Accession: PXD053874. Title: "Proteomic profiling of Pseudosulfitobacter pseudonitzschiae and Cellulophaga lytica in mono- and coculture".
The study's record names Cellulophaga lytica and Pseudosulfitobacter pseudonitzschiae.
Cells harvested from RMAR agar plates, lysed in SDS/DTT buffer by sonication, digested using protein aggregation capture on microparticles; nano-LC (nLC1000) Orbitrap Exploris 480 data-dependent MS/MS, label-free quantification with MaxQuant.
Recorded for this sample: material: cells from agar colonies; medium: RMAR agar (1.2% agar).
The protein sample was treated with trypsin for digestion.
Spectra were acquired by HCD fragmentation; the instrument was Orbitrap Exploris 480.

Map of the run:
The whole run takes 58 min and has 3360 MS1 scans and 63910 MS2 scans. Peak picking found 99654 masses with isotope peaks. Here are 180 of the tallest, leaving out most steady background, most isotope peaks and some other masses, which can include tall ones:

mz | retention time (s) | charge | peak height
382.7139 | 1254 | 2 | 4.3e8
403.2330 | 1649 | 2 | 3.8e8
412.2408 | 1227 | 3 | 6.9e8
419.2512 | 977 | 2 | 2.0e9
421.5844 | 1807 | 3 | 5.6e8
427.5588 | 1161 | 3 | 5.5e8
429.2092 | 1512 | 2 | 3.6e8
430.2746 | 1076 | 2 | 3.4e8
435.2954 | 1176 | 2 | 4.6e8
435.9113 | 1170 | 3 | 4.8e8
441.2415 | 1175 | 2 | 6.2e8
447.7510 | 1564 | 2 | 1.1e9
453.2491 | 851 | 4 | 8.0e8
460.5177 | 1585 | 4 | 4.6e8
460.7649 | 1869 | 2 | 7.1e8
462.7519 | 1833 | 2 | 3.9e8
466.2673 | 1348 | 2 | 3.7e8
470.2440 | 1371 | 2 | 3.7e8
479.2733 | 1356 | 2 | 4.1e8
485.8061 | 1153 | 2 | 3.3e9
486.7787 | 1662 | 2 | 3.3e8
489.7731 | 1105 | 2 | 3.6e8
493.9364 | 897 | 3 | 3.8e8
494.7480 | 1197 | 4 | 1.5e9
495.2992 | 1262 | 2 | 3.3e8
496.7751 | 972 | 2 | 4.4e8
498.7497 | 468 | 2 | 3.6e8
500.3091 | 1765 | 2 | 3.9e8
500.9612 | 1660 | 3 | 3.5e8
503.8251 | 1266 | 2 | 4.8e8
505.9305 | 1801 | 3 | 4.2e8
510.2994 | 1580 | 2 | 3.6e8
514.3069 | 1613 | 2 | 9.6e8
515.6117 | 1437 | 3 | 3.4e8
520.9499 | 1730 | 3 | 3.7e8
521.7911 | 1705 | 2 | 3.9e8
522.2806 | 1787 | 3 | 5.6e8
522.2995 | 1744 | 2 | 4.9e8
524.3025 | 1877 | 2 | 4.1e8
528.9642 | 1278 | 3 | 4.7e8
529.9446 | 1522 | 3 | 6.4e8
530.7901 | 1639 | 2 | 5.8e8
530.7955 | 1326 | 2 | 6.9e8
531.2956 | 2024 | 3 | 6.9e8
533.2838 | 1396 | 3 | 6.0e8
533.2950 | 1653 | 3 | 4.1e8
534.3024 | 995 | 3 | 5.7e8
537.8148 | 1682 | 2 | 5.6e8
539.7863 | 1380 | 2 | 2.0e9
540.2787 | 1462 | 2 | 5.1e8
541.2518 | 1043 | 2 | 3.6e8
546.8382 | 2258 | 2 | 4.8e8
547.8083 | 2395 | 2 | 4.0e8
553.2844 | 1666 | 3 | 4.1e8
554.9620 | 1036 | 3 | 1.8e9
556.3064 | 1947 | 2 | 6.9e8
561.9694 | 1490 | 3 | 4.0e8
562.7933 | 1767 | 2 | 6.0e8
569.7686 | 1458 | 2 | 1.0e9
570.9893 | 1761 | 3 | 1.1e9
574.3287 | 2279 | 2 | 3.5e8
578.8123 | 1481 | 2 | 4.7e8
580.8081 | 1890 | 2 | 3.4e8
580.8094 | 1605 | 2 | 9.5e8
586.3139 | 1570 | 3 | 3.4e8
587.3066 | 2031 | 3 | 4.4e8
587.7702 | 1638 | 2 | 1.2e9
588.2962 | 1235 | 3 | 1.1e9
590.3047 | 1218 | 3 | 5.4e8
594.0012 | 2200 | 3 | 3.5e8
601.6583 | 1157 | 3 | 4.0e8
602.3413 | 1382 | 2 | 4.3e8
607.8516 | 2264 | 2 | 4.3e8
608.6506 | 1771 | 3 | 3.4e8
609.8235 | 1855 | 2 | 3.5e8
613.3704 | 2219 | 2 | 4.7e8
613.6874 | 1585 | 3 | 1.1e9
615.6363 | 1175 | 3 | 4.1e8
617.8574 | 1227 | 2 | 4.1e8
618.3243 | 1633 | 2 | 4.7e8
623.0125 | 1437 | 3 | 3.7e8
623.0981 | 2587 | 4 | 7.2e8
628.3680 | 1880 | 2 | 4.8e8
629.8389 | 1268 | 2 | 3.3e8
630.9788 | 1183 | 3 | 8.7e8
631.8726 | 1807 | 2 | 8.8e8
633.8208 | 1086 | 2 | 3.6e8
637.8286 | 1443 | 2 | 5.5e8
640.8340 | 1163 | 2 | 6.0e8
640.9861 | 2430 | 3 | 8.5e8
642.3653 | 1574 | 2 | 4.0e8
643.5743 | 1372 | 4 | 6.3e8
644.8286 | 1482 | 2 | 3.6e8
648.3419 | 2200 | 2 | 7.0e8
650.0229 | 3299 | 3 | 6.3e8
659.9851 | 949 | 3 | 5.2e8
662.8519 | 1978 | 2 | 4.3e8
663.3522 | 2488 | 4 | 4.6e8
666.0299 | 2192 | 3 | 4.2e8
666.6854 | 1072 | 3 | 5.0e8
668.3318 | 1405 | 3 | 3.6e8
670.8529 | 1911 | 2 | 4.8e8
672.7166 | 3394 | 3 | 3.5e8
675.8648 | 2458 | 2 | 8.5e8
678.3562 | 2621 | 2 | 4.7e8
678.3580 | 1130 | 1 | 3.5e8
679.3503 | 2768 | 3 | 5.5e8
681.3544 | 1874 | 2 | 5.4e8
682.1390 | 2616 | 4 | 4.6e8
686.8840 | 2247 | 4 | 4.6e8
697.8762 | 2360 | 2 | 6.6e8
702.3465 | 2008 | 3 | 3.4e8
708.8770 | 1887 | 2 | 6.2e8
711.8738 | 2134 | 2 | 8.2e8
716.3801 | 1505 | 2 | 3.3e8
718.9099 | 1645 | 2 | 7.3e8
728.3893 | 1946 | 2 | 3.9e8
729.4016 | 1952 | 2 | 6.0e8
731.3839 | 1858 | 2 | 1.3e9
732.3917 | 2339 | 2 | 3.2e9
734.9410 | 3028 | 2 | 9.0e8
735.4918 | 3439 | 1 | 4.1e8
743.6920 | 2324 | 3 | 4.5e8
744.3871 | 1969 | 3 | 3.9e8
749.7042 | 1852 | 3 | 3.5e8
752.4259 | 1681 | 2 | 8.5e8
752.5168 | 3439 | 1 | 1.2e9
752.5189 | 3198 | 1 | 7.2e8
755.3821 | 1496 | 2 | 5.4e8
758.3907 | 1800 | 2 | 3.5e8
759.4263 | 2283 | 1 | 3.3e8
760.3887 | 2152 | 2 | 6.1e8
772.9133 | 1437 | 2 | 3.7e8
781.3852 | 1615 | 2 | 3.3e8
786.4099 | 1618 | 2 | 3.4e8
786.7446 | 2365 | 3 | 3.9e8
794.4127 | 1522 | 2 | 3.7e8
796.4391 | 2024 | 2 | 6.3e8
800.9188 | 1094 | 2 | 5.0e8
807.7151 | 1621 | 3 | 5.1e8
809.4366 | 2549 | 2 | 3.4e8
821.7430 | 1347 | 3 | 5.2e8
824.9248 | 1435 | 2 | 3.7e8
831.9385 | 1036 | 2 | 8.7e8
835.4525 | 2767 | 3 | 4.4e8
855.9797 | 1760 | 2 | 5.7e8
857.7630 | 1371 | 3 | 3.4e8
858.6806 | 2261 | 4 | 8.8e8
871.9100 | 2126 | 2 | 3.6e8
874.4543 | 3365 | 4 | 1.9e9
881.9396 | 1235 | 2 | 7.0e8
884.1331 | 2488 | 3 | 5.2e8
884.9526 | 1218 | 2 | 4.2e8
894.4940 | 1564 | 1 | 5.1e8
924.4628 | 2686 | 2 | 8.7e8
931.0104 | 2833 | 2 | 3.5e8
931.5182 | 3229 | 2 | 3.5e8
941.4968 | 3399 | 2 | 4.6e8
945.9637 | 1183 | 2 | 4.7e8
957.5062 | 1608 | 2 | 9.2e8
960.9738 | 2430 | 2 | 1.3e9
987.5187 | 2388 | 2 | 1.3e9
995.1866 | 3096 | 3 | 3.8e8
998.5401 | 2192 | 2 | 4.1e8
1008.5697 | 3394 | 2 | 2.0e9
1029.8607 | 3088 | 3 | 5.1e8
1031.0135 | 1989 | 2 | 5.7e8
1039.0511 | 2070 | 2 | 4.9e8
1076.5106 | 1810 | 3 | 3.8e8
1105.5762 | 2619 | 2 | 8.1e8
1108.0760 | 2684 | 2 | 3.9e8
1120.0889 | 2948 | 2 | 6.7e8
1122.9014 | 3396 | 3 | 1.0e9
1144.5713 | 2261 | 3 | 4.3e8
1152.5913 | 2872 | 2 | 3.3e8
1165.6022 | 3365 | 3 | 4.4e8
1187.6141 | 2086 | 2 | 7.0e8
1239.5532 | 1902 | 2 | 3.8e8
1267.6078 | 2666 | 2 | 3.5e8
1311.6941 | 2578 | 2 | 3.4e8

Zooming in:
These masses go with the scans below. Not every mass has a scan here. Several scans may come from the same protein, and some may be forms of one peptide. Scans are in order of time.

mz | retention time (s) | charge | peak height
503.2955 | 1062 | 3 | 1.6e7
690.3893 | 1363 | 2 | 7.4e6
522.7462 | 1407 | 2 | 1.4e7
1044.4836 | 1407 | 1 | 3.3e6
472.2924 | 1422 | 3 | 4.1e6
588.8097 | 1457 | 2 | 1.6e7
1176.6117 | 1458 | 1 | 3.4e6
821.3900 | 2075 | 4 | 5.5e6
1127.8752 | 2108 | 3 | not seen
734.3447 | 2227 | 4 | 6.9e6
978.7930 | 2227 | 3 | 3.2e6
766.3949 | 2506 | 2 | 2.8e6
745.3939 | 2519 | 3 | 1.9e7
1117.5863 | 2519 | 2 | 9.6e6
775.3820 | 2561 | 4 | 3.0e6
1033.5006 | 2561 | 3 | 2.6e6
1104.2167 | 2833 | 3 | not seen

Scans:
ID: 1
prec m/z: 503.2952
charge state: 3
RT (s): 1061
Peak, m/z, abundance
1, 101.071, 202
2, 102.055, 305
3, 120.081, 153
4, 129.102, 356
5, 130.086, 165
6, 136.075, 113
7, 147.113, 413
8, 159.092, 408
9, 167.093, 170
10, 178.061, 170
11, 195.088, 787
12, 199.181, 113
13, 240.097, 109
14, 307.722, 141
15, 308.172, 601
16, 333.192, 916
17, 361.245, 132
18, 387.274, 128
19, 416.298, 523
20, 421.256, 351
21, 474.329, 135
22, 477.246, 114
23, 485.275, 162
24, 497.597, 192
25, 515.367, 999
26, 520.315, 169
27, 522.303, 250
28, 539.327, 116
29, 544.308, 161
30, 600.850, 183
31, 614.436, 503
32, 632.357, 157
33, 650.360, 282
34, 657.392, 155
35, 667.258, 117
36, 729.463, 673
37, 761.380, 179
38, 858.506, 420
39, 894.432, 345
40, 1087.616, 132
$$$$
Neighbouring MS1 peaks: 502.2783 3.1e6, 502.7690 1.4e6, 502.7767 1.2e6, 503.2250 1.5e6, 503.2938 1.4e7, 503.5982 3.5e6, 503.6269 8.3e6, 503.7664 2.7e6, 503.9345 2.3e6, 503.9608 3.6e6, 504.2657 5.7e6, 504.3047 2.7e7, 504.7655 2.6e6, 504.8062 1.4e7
Candidate sequences:
1. GHILTQEDVVIRK	high
Protein: Coproporphyrinogen-III oxidase (Celly_2211, F0RFQ7)
Identified fragments:
immonium Q: 101.071
immonium E: 102.055
y1-18: 129.102
y1-17: 130.086
y1: 147.113
a2: 167.093
b2: 195.088
y5^2: 307.722
b3: 308.172
y3: 416.298
b4: 421.256
y8-17^2: 485.275
y4: 515.367
b5: 522.303
y9^2: 544.308
y10^2: 600.850
y5: 614.436
b6-18: 632.357
b6: 650.360
y11^2: 657.392
y6: 729.463
y7: 858.506
b8: 894.432
y9: 1087.616

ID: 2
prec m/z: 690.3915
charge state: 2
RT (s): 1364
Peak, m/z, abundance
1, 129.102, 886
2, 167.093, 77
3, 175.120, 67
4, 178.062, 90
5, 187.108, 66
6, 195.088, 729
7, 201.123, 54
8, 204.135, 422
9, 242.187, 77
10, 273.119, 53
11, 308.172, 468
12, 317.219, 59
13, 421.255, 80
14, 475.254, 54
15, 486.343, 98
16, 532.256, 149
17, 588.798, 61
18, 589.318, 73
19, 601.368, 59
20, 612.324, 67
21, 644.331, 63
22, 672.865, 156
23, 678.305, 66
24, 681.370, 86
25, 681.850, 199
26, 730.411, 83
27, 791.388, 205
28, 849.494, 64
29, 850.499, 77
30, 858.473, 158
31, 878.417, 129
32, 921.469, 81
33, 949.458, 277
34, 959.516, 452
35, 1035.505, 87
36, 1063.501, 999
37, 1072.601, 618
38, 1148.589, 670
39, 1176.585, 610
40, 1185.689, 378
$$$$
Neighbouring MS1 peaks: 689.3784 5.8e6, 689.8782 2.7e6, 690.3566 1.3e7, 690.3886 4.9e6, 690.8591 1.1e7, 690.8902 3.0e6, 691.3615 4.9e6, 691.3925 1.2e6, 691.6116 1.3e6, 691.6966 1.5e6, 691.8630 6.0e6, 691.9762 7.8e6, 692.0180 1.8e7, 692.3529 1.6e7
Against scan 1, the neutral mass is about 128.10 Da lighter. The peaks in common include scan 1's b2, b3 and b4. Shifted by that mass: that scan's y5 to 486.343 (y4 here), y6 to 601.368 (y5 here), y7 to 730.411 (y6 here), y9 to 959.516 (y8 here).
Candidate sequences:
1. GHILTQEDVVIR	high
Protein: Coproporphyrinogen-III oxidase (Celly_2211, F0RFQ7)
Identified fragments:
a2: 167.093
y1: 175.120
b2: 195.088
b3: 308.172
b4: 421.255
y4: 486.343
y5: 601.368
y6: 730.411
y7: 858.473
y8: 959.516
y9: 1072.601
y10: 1185.689
Further peaks fit a co-eluting peptide: MNREFLSANIKG [z=2] - y2 204.135, y3 317.219, b5 678.305, b6 791.388, b7 878.417, b8 949.458, b9 1063.501, b10 1176.585

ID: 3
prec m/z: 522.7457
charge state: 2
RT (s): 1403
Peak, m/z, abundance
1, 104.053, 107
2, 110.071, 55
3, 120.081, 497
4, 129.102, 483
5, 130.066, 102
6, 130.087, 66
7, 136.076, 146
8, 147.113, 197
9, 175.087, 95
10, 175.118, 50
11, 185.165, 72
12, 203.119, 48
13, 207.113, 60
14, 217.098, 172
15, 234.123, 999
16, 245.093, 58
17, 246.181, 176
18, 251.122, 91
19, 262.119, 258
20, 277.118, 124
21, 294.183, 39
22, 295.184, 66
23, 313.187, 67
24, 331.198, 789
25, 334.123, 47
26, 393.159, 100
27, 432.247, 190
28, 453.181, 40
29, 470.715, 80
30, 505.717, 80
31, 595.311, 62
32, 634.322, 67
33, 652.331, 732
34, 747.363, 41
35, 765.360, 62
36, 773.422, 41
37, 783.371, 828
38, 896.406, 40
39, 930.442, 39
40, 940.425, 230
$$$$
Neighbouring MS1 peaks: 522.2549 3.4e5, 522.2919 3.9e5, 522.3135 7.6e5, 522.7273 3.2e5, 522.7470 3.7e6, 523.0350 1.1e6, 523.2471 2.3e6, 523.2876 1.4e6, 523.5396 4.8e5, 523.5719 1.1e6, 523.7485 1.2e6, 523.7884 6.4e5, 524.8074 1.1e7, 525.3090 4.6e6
Candidate sequences:
1. NFMGYTPSK	very high
Protein: Coproporphyrinogen-III oxidase (Celly_2211, F0RFQ7)
Identified fragments:
immonium M: 104.053
immonium F: 120.081
y1-18: 129.102
y1-17: 130.087
immonium Y: 136.076
y1: 147.113
a2: 234.123
b2-17: 245.093
b2: 262.119
y3-18: 313.187
y3: 331.198
b3: 393.159
y4: 432.247
int. MGYT: 453.181
y5: 595.311
y6-18: 634.322
y6: 652.331
y7-18: 765.360
y7: 783.371
y8: 930.442

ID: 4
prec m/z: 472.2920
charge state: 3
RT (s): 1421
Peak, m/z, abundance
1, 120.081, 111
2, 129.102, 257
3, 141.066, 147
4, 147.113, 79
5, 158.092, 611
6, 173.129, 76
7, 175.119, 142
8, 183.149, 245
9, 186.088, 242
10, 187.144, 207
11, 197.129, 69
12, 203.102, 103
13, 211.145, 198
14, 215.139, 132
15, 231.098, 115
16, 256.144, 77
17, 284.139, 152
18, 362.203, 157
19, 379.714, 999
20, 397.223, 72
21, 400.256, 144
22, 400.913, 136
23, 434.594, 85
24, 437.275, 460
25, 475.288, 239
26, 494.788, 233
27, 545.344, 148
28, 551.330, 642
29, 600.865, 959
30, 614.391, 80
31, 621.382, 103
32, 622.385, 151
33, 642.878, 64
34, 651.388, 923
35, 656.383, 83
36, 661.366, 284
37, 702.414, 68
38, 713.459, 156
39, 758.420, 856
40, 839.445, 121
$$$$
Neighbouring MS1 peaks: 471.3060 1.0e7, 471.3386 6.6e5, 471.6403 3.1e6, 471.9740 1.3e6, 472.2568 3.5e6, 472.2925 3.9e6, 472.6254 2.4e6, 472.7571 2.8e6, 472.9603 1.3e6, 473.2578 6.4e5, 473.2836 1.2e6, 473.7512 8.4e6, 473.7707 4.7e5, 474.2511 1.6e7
Candidate sequences:
1. LTVLDKGRPFIR	very high
Protein: Coproporphyrinogen-III oxidase (Celly_2211, F0RFQ7)
Identified fragments:
immonium F: 120.081
y1-17: 158.092
y1: 175.119
a2: 187.144
b2-18: 197.129
b2: 215.139
y10^3: 400.913
y11^3: 434.594
y7^2: 437.275
y8^2: 494.788
y9^2: 551.330
y10^2: 600.865
y11-17^2: 642.878
y11^2: 651.388
Further peaks fit a co-eluting peptide: NAPWLTNK [z=2] - y1 147.113, b2 186.088, y3 362.203, y4 475.288, y5 661.366, y6 758.420

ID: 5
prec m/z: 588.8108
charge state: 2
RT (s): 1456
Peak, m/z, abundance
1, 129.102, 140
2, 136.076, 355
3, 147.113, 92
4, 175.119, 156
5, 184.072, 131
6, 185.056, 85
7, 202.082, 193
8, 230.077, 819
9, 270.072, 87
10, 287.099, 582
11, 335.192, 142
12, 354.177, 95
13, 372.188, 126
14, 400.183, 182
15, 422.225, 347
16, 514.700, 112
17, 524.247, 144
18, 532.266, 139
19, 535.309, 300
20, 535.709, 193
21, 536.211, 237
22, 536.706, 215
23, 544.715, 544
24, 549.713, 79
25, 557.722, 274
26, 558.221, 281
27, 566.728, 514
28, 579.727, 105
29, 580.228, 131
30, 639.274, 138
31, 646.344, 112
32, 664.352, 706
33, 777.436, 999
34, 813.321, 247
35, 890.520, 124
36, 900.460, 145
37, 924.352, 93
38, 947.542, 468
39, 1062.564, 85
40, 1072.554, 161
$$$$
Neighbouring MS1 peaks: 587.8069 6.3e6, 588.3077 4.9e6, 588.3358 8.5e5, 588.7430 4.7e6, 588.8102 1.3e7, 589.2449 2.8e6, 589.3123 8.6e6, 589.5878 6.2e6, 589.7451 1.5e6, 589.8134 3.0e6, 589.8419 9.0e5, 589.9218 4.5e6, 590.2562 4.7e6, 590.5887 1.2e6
Candidate sequences:
1. NDGLIEISSTK	very high
Protein: Coproporphyrinogen-III oxidase (Celly_2211, F0RFQ7)
Identified fragments:
y1-18: 129.102
y1: 147.113
a2: 202.082
b2: 230.077
b3-17: 270.072
b3: 287.099
y3: 335.192
a4: 372.188
b4: 400.183
y4: 422.225
y5: 535.309
y6-18: 646.344
y6: 664.352
y7: 777.436
y8: 890.520
y9: 947.542
y10: 1062.564

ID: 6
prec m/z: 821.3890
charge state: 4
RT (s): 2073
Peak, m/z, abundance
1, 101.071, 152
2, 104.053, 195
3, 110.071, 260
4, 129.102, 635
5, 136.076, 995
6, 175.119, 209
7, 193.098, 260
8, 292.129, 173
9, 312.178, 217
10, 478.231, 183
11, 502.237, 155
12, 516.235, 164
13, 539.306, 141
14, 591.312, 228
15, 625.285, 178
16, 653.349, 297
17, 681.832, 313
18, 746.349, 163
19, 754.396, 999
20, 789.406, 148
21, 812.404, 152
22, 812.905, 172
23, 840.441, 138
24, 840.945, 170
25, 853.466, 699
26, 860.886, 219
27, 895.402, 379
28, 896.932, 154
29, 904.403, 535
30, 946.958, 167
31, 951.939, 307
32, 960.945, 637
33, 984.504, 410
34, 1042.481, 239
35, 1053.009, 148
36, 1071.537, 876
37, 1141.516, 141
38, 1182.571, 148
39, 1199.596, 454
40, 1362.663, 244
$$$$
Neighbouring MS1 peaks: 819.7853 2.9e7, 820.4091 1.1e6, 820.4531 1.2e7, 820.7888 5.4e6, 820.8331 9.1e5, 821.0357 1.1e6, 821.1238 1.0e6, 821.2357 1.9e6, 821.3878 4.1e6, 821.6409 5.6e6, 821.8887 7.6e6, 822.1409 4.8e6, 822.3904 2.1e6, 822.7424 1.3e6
Candidate sequences:
1. GYKEIGMDHFALENDSLYQSMVTNNLHR	very high
Protein: Coproporphyrinogen-III oxidase (Celly_2211, F0RFQ7)
Identified fragments:
immonium Q: 101.071
immonium M: 104.053
immonium H: 110.071
immonium Y: 136.076
y1: 175.119
a2: 193.098
int. YQ: 292.129
y2: 312.178
b4: 478.231
b9^2: 516.235
y4: 539.306
b5: 591.312
b11^2: 625.285
y5: 653.349
b12^2: 681.832
b13^2: 746.349
y6: 754.396
y7: 853.466
b15^2: 860.886
b16-18^2: 895.402
b16^2: 904.403
b17-18^2: 951.939
b17^2: 960.945
y8: 984.504
b18^2: 1042.481
y18^2: 1053.009
y9: 1071.537
b20-17^2: 1141.516
y10-17: 1182.571
y10: 1199.596
b12: 1362.663

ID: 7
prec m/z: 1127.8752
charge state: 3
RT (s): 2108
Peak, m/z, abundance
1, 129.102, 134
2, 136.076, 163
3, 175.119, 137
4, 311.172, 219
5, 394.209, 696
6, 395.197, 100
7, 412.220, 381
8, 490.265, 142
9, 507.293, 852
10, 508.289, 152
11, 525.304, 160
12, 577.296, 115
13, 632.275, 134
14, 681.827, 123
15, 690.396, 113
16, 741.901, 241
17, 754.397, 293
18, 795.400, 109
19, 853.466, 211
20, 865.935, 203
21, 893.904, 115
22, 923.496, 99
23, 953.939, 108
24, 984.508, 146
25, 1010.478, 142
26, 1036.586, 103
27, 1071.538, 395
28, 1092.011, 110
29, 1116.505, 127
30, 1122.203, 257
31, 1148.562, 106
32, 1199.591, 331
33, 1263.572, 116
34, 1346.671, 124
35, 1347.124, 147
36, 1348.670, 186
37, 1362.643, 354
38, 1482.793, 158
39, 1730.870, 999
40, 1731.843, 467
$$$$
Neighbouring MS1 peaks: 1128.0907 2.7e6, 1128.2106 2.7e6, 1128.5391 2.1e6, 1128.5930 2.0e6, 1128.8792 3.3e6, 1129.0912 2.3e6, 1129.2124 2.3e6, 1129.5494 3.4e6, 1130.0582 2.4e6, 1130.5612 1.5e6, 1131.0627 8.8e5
Relative to scan 6, the neutral mass is about 99.08 Da heavier. Shared peaks include scan 6's y1, y6, y7, y8, y9 and y10. Shifted by that mass, divided by the ion's charge: scan 6's b4 to 577.296 (b5 here), b16^2 to 953.939 (b17^2 here), b17^2 to 1010.478 (b18^2 here), b18^2 to 1092.011 (b19^2 here).
Candidate sequences:
1. VGYKEIGMDHFALENDSLYQSMVTNNLHR	high
Protein: Coproporphyrinogen-III oxidase (Celly_2211, F0RFQ7)
Identified fragments:
a2: 129.102
immonium Y: 136.076
y1: 175.119
b5: 577.296
y6: 754.397
y7: 853.466
b17^2: 953.939
y8: 984.508
b18^2: 1010.478
y9: 1071.538
b19^2: 1092.011
precursor-17^3: 1122.203
y10: 1199.591

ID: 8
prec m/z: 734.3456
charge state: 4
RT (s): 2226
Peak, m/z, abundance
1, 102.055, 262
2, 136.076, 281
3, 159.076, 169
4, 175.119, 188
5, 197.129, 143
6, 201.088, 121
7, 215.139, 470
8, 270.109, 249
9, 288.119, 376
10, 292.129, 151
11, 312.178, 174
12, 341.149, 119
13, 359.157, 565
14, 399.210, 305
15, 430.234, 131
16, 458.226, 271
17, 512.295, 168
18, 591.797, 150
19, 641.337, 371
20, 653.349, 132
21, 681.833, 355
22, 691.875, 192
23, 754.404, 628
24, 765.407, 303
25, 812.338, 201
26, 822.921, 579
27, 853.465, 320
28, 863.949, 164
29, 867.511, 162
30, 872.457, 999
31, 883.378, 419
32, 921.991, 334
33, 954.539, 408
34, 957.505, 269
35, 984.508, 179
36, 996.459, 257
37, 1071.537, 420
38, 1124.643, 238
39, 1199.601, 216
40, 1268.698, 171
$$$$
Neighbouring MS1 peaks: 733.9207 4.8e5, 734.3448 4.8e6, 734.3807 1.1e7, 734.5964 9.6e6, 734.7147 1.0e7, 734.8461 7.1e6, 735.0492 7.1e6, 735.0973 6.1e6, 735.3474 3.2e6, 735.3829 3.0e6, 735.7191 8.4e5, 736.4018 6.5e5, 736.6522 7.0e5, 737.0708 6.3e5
Compared with scan 6, the neutral mass is about 348.17 Da lighter. Shared peaks include scan 6's y1, y2, y5, y7, y8, y9 and y10.
Candidate sequences:
1. EIGMDHFALENDSLYQSMVTNNLHR	high
Protein: Coproporphyrinogen-III oxidase (Celly_2211, F0RFQ7)
Identified fragments:
a1: 102.055
immonium Y: 136.076
y1: 175.119
a2: 215.139
int. YQ: 292.129
y2: 312.178
y5: 653.349
y11^2: 681.833
b7-18: 812.338
y7: 853.465
b8-18: 883.378
y8: 984.508
b9-18: 996.459
y9: 1071.537
y10: 1199.601
Further peaks fit a co-eluting peptide: ASEAVVDFNGSGLSLIEISHR [z=3] - b2 159.076, b3 288.119, b4 359.157, y3 399.210, b5 458.226, y4 512.295, y5 641.337, y7 867.511, y8 954.539, y10 1124.643, y12 1268.698

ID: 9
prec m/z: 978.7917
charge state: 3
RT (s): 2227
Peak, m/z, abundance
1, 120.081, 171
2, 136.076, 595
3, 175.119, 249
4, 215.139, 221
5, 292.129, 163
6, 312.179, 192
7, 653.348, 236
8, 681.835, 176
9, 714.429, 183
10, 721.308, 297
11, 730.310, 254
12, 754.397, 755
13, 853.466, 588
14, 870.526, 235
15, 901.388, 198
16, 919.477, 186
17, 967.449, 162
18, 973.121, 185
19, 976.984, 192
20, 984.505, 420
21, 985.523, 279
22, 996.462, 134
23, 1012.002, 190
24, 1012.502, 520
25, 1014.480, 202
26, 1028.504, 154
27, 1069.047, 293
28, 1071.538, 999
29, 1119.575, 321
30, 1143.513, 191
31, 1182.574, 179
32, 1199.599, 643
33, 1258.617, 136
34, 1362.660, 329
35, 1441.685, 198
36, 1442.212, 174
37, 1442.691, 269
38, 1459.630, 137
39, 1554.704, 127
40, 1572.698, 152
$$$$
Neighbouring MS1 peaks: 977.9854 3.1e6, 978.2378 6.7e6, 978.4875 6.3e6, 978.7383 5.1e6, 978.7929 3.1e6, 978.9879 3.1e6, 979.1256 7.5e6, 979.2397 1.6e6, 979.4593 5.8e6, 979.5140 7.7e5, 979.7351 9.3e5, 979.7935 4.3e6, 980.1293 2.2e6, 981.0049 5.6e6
Same neutral mass as scan 8, in a different charge state and at about the same time. Shared peaks include that scan's y1, y2, y5, y7, y8, y9, y10 and y11^2.
Candidate sequences:
1. EIGMDHFALENDSLYQSMVTNNLHR	very high
Protein: Coproporphyrinogen-III oxidase (Celly_2211, F0RFQ7)
Identified fragments:
immonium F: 120.081
immonium Y: 136.076
y1: 175.119
a2: 215.139
int. YQ: 292.129
y2: 312.179
y5: 653.348
y11^2: 681.835
b13-18^2: 721.308
b13^2: 730.310
y6: 754.397
y7: 853.466
b8: 901.388
precursor-17^3: 973.121
y8: 984.505
b9-18: 996.462
b9: 1014.480
y9: 1071.538
b10: 1143.513
y10-17: 1182.574
y10: 1199.599
y11: 1362.660
b13: 1459.630
b14-18: 1554.704
b14: 1572.698

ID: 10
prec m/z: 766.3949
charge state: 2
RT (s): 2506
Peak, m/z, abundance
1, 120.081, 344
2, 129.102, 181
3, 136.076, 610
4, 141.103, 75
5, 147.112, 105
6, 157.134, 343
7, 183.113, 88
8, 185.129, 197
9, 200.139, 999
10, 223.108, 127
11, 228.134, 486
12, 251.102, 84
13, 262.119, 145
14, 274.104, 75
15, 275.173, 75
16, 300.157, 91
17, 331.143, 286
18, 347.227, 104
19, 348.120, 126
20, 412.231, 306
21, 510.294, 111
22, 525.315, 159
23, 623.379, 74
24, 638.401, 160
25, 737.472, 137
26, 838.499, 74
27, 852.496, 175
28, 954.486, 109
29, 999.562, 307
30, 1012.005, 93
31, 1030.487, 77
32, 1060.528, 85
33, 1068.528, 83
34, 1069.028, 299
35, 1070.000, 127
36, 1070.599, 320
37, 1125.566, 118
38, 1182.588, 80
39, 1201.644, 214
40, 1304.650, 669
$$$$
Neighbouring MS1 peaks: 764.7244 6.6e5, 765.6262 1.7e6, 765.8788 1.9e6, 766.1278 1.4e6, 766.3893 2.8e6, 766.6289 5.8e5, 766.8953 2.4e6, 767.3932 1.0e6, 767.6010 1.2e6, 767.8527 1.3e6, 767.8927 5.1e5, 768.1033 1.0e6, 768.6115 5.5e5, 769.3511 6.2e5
Candidate sequences:
1. NICMAFDVLLHQK	high
Protein: Coproporphyrinogen-III oxidase (Celly_2211, F0RFQ7)
Identified fragments:
immonium F: 120.081
y1-18: 129.102
y1: 147.112
a2: 200.139
b2: 228.134
y2: 275.173
b3: 331.143
y3: 412.231
y4: 525.315
y5: 638.401
y6: 737.472
y7: 852.496
y8: 999.562
y9: 1070.599
y10: 1201.644
y11: 1304.650

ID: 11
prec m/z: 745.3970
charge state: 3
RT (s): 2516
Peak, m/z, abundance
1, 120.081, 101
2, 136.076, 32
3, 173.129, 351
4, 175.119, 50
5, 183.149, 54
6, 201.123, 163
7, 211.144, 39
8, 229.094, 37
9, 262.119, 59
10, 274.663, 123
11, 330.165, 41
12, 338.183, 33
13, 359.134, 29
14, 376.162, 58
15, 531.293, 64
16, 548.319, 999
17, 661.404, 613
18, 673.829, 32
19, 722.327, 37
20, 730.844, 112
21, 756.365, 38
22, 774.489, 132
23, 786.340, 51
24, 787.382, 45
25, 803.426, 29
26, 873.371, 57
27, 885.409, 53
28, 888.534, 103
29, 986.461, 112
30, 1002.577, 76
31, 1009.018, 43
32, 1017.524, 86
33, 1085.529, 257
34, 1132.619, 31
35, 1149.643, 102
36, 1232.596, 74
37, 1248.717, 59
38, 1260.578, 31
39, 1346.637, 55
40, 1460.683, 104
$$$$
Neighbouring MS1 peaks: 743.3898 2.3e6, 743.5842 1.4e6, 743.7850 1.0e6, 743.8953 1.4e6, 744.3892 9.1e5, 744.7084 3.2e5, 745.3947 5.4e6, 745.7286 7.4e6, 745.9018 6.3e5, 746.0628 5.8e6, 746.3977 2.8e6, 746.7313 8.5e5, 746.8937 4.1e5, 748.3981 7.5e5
Candidate sequences:
1. SLEEYNHLVFNNIIPIYR	very high
Protein: Coproporphyrinogen-III oxidase (Celly_2211, F0RFQ7)
Identified fragments:
immonium F: 120.081
immonium Y: 136.076
a2: 173.129
y1: 175.119
int. IP-28: 183.149
b2: 201.123
int. IP: 211.144
int. NN: 229.094
int. FN: 262.119
y4^2: 274.663
b3: 330.165
y2: 338.183
int. FNN: 376.162
y4-17: 531.293
y4: 548.319
y5: 661.404
b11^2: 673.829
b12-17^2: 722.327
b12^2: 730.844
y6: 774.489
b13^2: 787.382
b7: 873.371
y7: 888.534
b8: 986.461
y8: 1002.577
y16-17^2: 1009.018
y16^2: 1017.524
b9: 1085.529
y9-17: 1132.619
y9: 1149.643
b10: 1232.596
y10: 1248.717
b11: 1346.637
b12: 1460.683

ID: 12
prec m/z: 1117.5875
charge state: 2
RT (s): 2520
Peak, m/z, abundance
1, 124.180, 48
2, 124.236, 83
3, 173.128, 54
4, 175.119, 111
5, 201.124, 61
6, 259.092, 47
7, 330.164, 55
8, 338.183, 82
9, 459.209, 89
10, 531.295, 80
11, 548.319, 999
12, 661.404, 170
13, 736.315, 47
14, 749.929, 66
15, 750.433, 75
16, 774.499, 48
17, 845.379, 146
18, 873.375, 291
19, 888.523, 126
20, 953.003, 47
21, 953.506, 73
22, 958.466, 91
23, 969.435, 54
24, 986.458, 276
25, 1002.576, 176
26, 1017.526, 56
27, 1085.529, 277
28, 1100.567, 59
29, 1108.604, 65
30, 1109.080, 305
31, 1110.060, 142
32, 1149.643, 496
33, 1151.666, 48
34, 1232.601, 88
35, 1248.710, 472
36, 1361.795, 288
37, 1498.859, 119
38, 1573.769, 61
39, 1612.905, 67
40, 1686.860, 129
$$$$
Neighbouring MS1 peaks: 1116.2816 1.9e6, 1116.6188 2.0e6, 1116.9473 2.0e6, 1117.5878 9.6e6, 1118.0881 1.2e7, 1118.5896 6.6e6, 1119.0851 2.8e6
The same neutral mass as scan 11, in a different charge state and at about the same time. Recurring here: scan 11's y2, y4, y5, y7, y8, y9, y10 and y16^2.
Candidate sequences:
1. SLEEYNHLVFNNIIPIYR	very high
Protein: Coproporphyrinogen-III oxidase (Celly_2211, F0RFQ7)
Identified fragments:
a2: 173.128
y1: 175.119
b2: 201.124
int. EE: 259.092
b3: 330.164
y2: 338.183
b4: 459.209
y4-17: 531.295
y4: 548.319
y5: 661.404
b6: 736.315
y12^2: 749.929
y12^2 13C: 750.433
a7: 845.379
b7: 873.375
y7: 888.523
y15^2: 953.003
y15^2 13C: 953.506
a8: 958.466
b8-17: 969.435
b8: 986.458
y8: 1002.576
y16^2: 1017.526
b9: 1085.529
precursor-17^2: 1109.080
y9: 1149.643
b10: 1232.601
y10: 1248.710
y11: 1361.795
y12: 1498.859
b13: 1573.769
y13: 1612.905
b14: 1686.860

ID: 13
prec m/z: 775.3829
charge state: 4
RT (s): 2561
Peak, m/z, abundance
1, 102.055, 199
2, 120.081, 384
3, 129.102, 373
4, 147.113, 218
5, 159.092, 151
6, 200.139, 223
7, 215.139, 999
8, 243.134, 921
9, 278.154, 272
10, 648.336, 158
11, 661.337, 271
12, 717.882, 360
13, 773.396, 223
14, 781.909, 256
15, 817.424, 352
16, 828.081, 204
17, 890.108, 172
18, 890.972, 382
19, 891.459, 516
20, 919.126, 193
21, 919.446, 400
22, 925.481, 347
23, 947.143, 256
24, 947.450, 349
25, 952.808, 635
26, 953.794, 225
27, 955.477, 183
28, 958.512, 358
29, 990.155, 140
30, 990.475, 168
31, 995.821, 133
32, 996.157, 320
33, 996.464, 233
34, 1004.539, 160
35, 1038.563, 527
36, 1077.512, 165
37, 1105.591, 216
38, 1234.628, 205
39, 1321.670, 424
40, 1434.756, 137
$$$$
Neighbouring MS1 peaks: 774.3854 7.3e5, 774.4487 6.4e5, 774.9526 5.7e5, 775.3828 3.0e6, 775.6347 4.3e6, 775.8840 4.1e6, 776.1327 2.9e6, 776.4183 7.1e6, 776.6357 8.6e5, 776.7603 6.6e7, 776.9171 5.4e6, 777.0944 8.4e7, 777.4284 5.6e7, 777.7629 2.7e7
Candidate sequences:
1. LETSWSNKNEEFAQLSETLDKLQEMK	very high
Protein: Coproporphyrinogen-III oxidase (Celly_2211, F0RFQ7)
Identified fragments:
immonium E: 102.055
immonium F: 120.081
y1-18: 129.102
y1: 147.113
immonium W: 159.092
a2: 215.139
b2: 243.134
y2: 278.154
y5: 648.336
y11^2: 661.337
y12^2: 717.882
y13-17^2: 773.396
y13^2: 781.909
y14^2: 817.424
y21^3: 828.081
y22^3: 890.108
y15^2: 890.972
y7: 891.459
y23^3: 919.126
y24^3: 952.808
y16^2: 955.477
y25^3: 995.821
y25^3 13C: 996.157
y8: 1004.539
y9: 1105.591
y10: 1234.628
y11: 1321.670
y12: 1434.756

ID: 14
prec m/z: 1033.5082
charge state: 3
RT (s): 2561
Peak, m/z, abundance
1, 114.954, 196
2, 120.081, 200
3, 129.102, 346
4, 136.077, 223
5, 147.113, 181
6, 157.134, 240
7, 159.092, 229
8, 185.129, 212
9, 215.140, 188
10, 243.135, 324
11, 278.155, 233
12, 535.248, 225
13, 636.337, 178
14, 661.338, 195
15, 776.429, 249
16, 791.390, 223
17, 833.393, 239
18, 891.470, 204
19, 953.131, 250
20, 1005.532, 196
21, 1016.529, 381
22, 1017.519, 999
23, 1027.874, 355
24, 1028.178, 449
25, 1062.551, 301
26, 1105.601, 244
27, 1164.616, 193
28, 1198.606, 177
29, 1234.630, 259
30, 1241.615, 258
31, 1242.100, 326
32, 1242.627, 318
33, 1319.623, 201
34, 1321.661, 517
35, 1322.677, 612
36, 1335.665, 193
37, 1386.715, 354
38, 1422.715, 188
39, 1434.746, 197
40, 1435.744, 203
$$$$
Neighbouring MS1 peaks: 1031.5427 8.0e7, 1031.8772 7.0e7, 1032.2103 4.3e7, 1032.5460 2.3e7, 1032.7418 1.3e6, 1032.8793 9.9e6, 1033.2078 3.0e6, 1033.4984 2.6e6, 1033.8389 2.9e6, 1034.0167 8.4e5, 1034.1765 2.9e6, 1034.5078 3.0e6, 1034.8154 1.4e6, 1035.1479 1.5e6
The same neutral mass as scan 13, in a different charge state and at about the same time. Recurring here: scan 13's y1, y2, y7, y9, y10, y11, y11^2 and y12.
Candidate sequences:
1. LETSWSNKNEEFAQLSETLDKLQEMK	high
Protein: Coproporphyrinogen-III oxidase (Celly_2211, F0RFQ7)
Identified fragments:
immonium F: 120.081
y1-18: 129.102
y1: 147.113
immonium W: 159.092
a2: 215.140
b2: 243.135
y2: 278.155
y4: 535.248
y11^2: 661.338
y6: 776.429
y7: 891.470
y9: 1105.601
y10: 1234.630
y21^2: 1241.615
y11: 1321.661
y12: 1434.746
y12 13C: 1435.744

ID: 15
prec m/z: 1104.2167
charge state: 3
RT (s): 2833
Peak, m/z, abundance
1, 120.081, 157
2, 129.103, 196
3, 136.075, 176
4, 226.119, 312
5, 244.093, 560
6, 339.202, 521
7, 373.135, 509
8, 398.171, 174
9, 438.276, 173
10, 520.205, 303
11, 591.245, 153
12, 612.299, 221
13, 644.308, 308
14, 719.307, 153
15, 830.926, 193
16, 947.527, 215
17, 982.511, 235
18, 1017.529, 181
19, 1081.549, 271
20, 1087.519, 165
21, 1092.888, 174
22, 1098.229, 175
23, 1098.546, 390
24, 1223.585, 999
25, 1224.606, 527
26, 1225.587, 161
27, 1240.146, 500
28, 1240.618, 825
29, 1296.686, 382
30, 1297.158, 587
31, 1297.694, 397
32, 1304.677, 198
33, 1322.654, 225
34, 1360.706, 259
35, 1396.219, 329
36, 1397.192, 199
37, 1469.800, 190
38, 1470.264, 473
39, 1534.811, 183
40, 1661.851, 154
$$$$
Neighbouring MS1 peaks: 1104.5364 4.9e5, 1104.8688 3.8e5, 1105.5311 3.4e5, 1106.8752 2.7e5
Candidate sequences:
1. NEEFAQLSETLDKLQEMKNDGLIEISSTK	high
Protein: Coproporphyrinogen-III oxidase (Celly_2211, F0RFQ7)
Identified fragments:
immonium F: 120.081
y1-18: 129.103
b2: 244.093
b3: 373.135
b4: 520.205
b5: 591.245
b6: 719.307
y9: 947.527
precursor-18^3: 1098.229
precursor-17^3: 1098.546
y22^2: 1240.146
y23^2: 1296.686
y24^2: 1360.706
y25^2: 1396.219

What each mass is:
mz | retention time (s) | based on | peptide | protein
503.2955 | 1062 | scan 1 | GHILTQEDVVIRK | Coproporphyrinogen-III oxidase (F0RFQ7)
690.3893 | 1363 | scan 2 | GHILTQEDVVIR | Coproporphyrinogen-III oxidase (F0RFQ7)
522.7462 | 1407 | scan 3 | NFMGYTPSK | Coproporphyrinogen-III oxidase (F0RFQ7)
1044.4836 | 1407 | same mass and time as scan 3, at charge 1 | NFMGYTPSK | Coproporphyrinogen-III oxidase (F0RFQ7)
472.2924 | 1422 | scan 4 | LTVLDKGRPFIR | Coproporphyrinogen-III oxidase (F0RFQ7)
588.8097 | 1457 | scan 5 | NDGLIEISSTK | Coproporphyrinogen-III oxidase (F0RFQ7)
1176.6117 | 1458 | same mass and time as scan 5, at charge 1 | NDGLIEISSTK | Coproporphyrinogen-III oxidase (F0RFQ7)
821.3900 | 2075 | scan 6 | GYKEIGMDHFALENDSLYQSMVTNNLHR | Coproporphyrinogen-III oxidase (F0RFQ7)
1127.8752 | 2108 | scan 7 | VGYKEIGMDHFALENDSLYQSMVTNNLHR | Coproporphyrinogen-III oxidase (F0RFQ7)
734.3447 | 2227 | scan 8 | EIGMDHFALENDSLYQSMVTNNLHR | Coproporphyrinogen-III oxidase (F0RFQ7)
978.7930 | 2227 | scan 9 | EIGMDHFALENDSLYQSMVTNNLHR | Coproporphyrinogen-III oxidase (F0RFQ7)
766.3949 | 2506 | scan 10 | NICMAFDVLLHQK | Coproporphyrinogen-III oxidase (F0RFQ7)
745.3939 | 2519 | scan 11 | SLEEYNHLVFNNIIPIYR | Coproporphyrinogen-III oxidase (F0RFQ7)
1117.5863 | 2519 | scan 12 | SLEEYNHLVFNNIIPIYR | Coproporphyrinogen-III oxidase (F0RFQ7)
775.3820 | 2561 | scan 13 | LETSWSNKNEEFAQLSETLDKLQEMK | Coproporphyrinogen-III oxidase (F0RFQ7)
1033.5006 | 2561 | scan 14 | LETSWSNKNEEFAQLSETLDKLQEMK | Coproporphyrinogen-III oxidase (F0RFQ7)
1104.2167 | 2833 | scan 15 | NEEFAQLSETLDKLQEMKNDGLIEISSTK | Coproporphyrinogen-III oxidase (F0RFQ7)

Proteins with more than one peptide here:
- Scans 1, 2, 3, 4, 5, 6, 7, 8, 9, 10, 11, 12, 13, 14 and 15: 12 peptides of Coproporphyrinogen-III oxidase (Celly_2211, F0RFQ7). These scans cover residues 280-317, 342-372 and 381-442 of its 453 residues.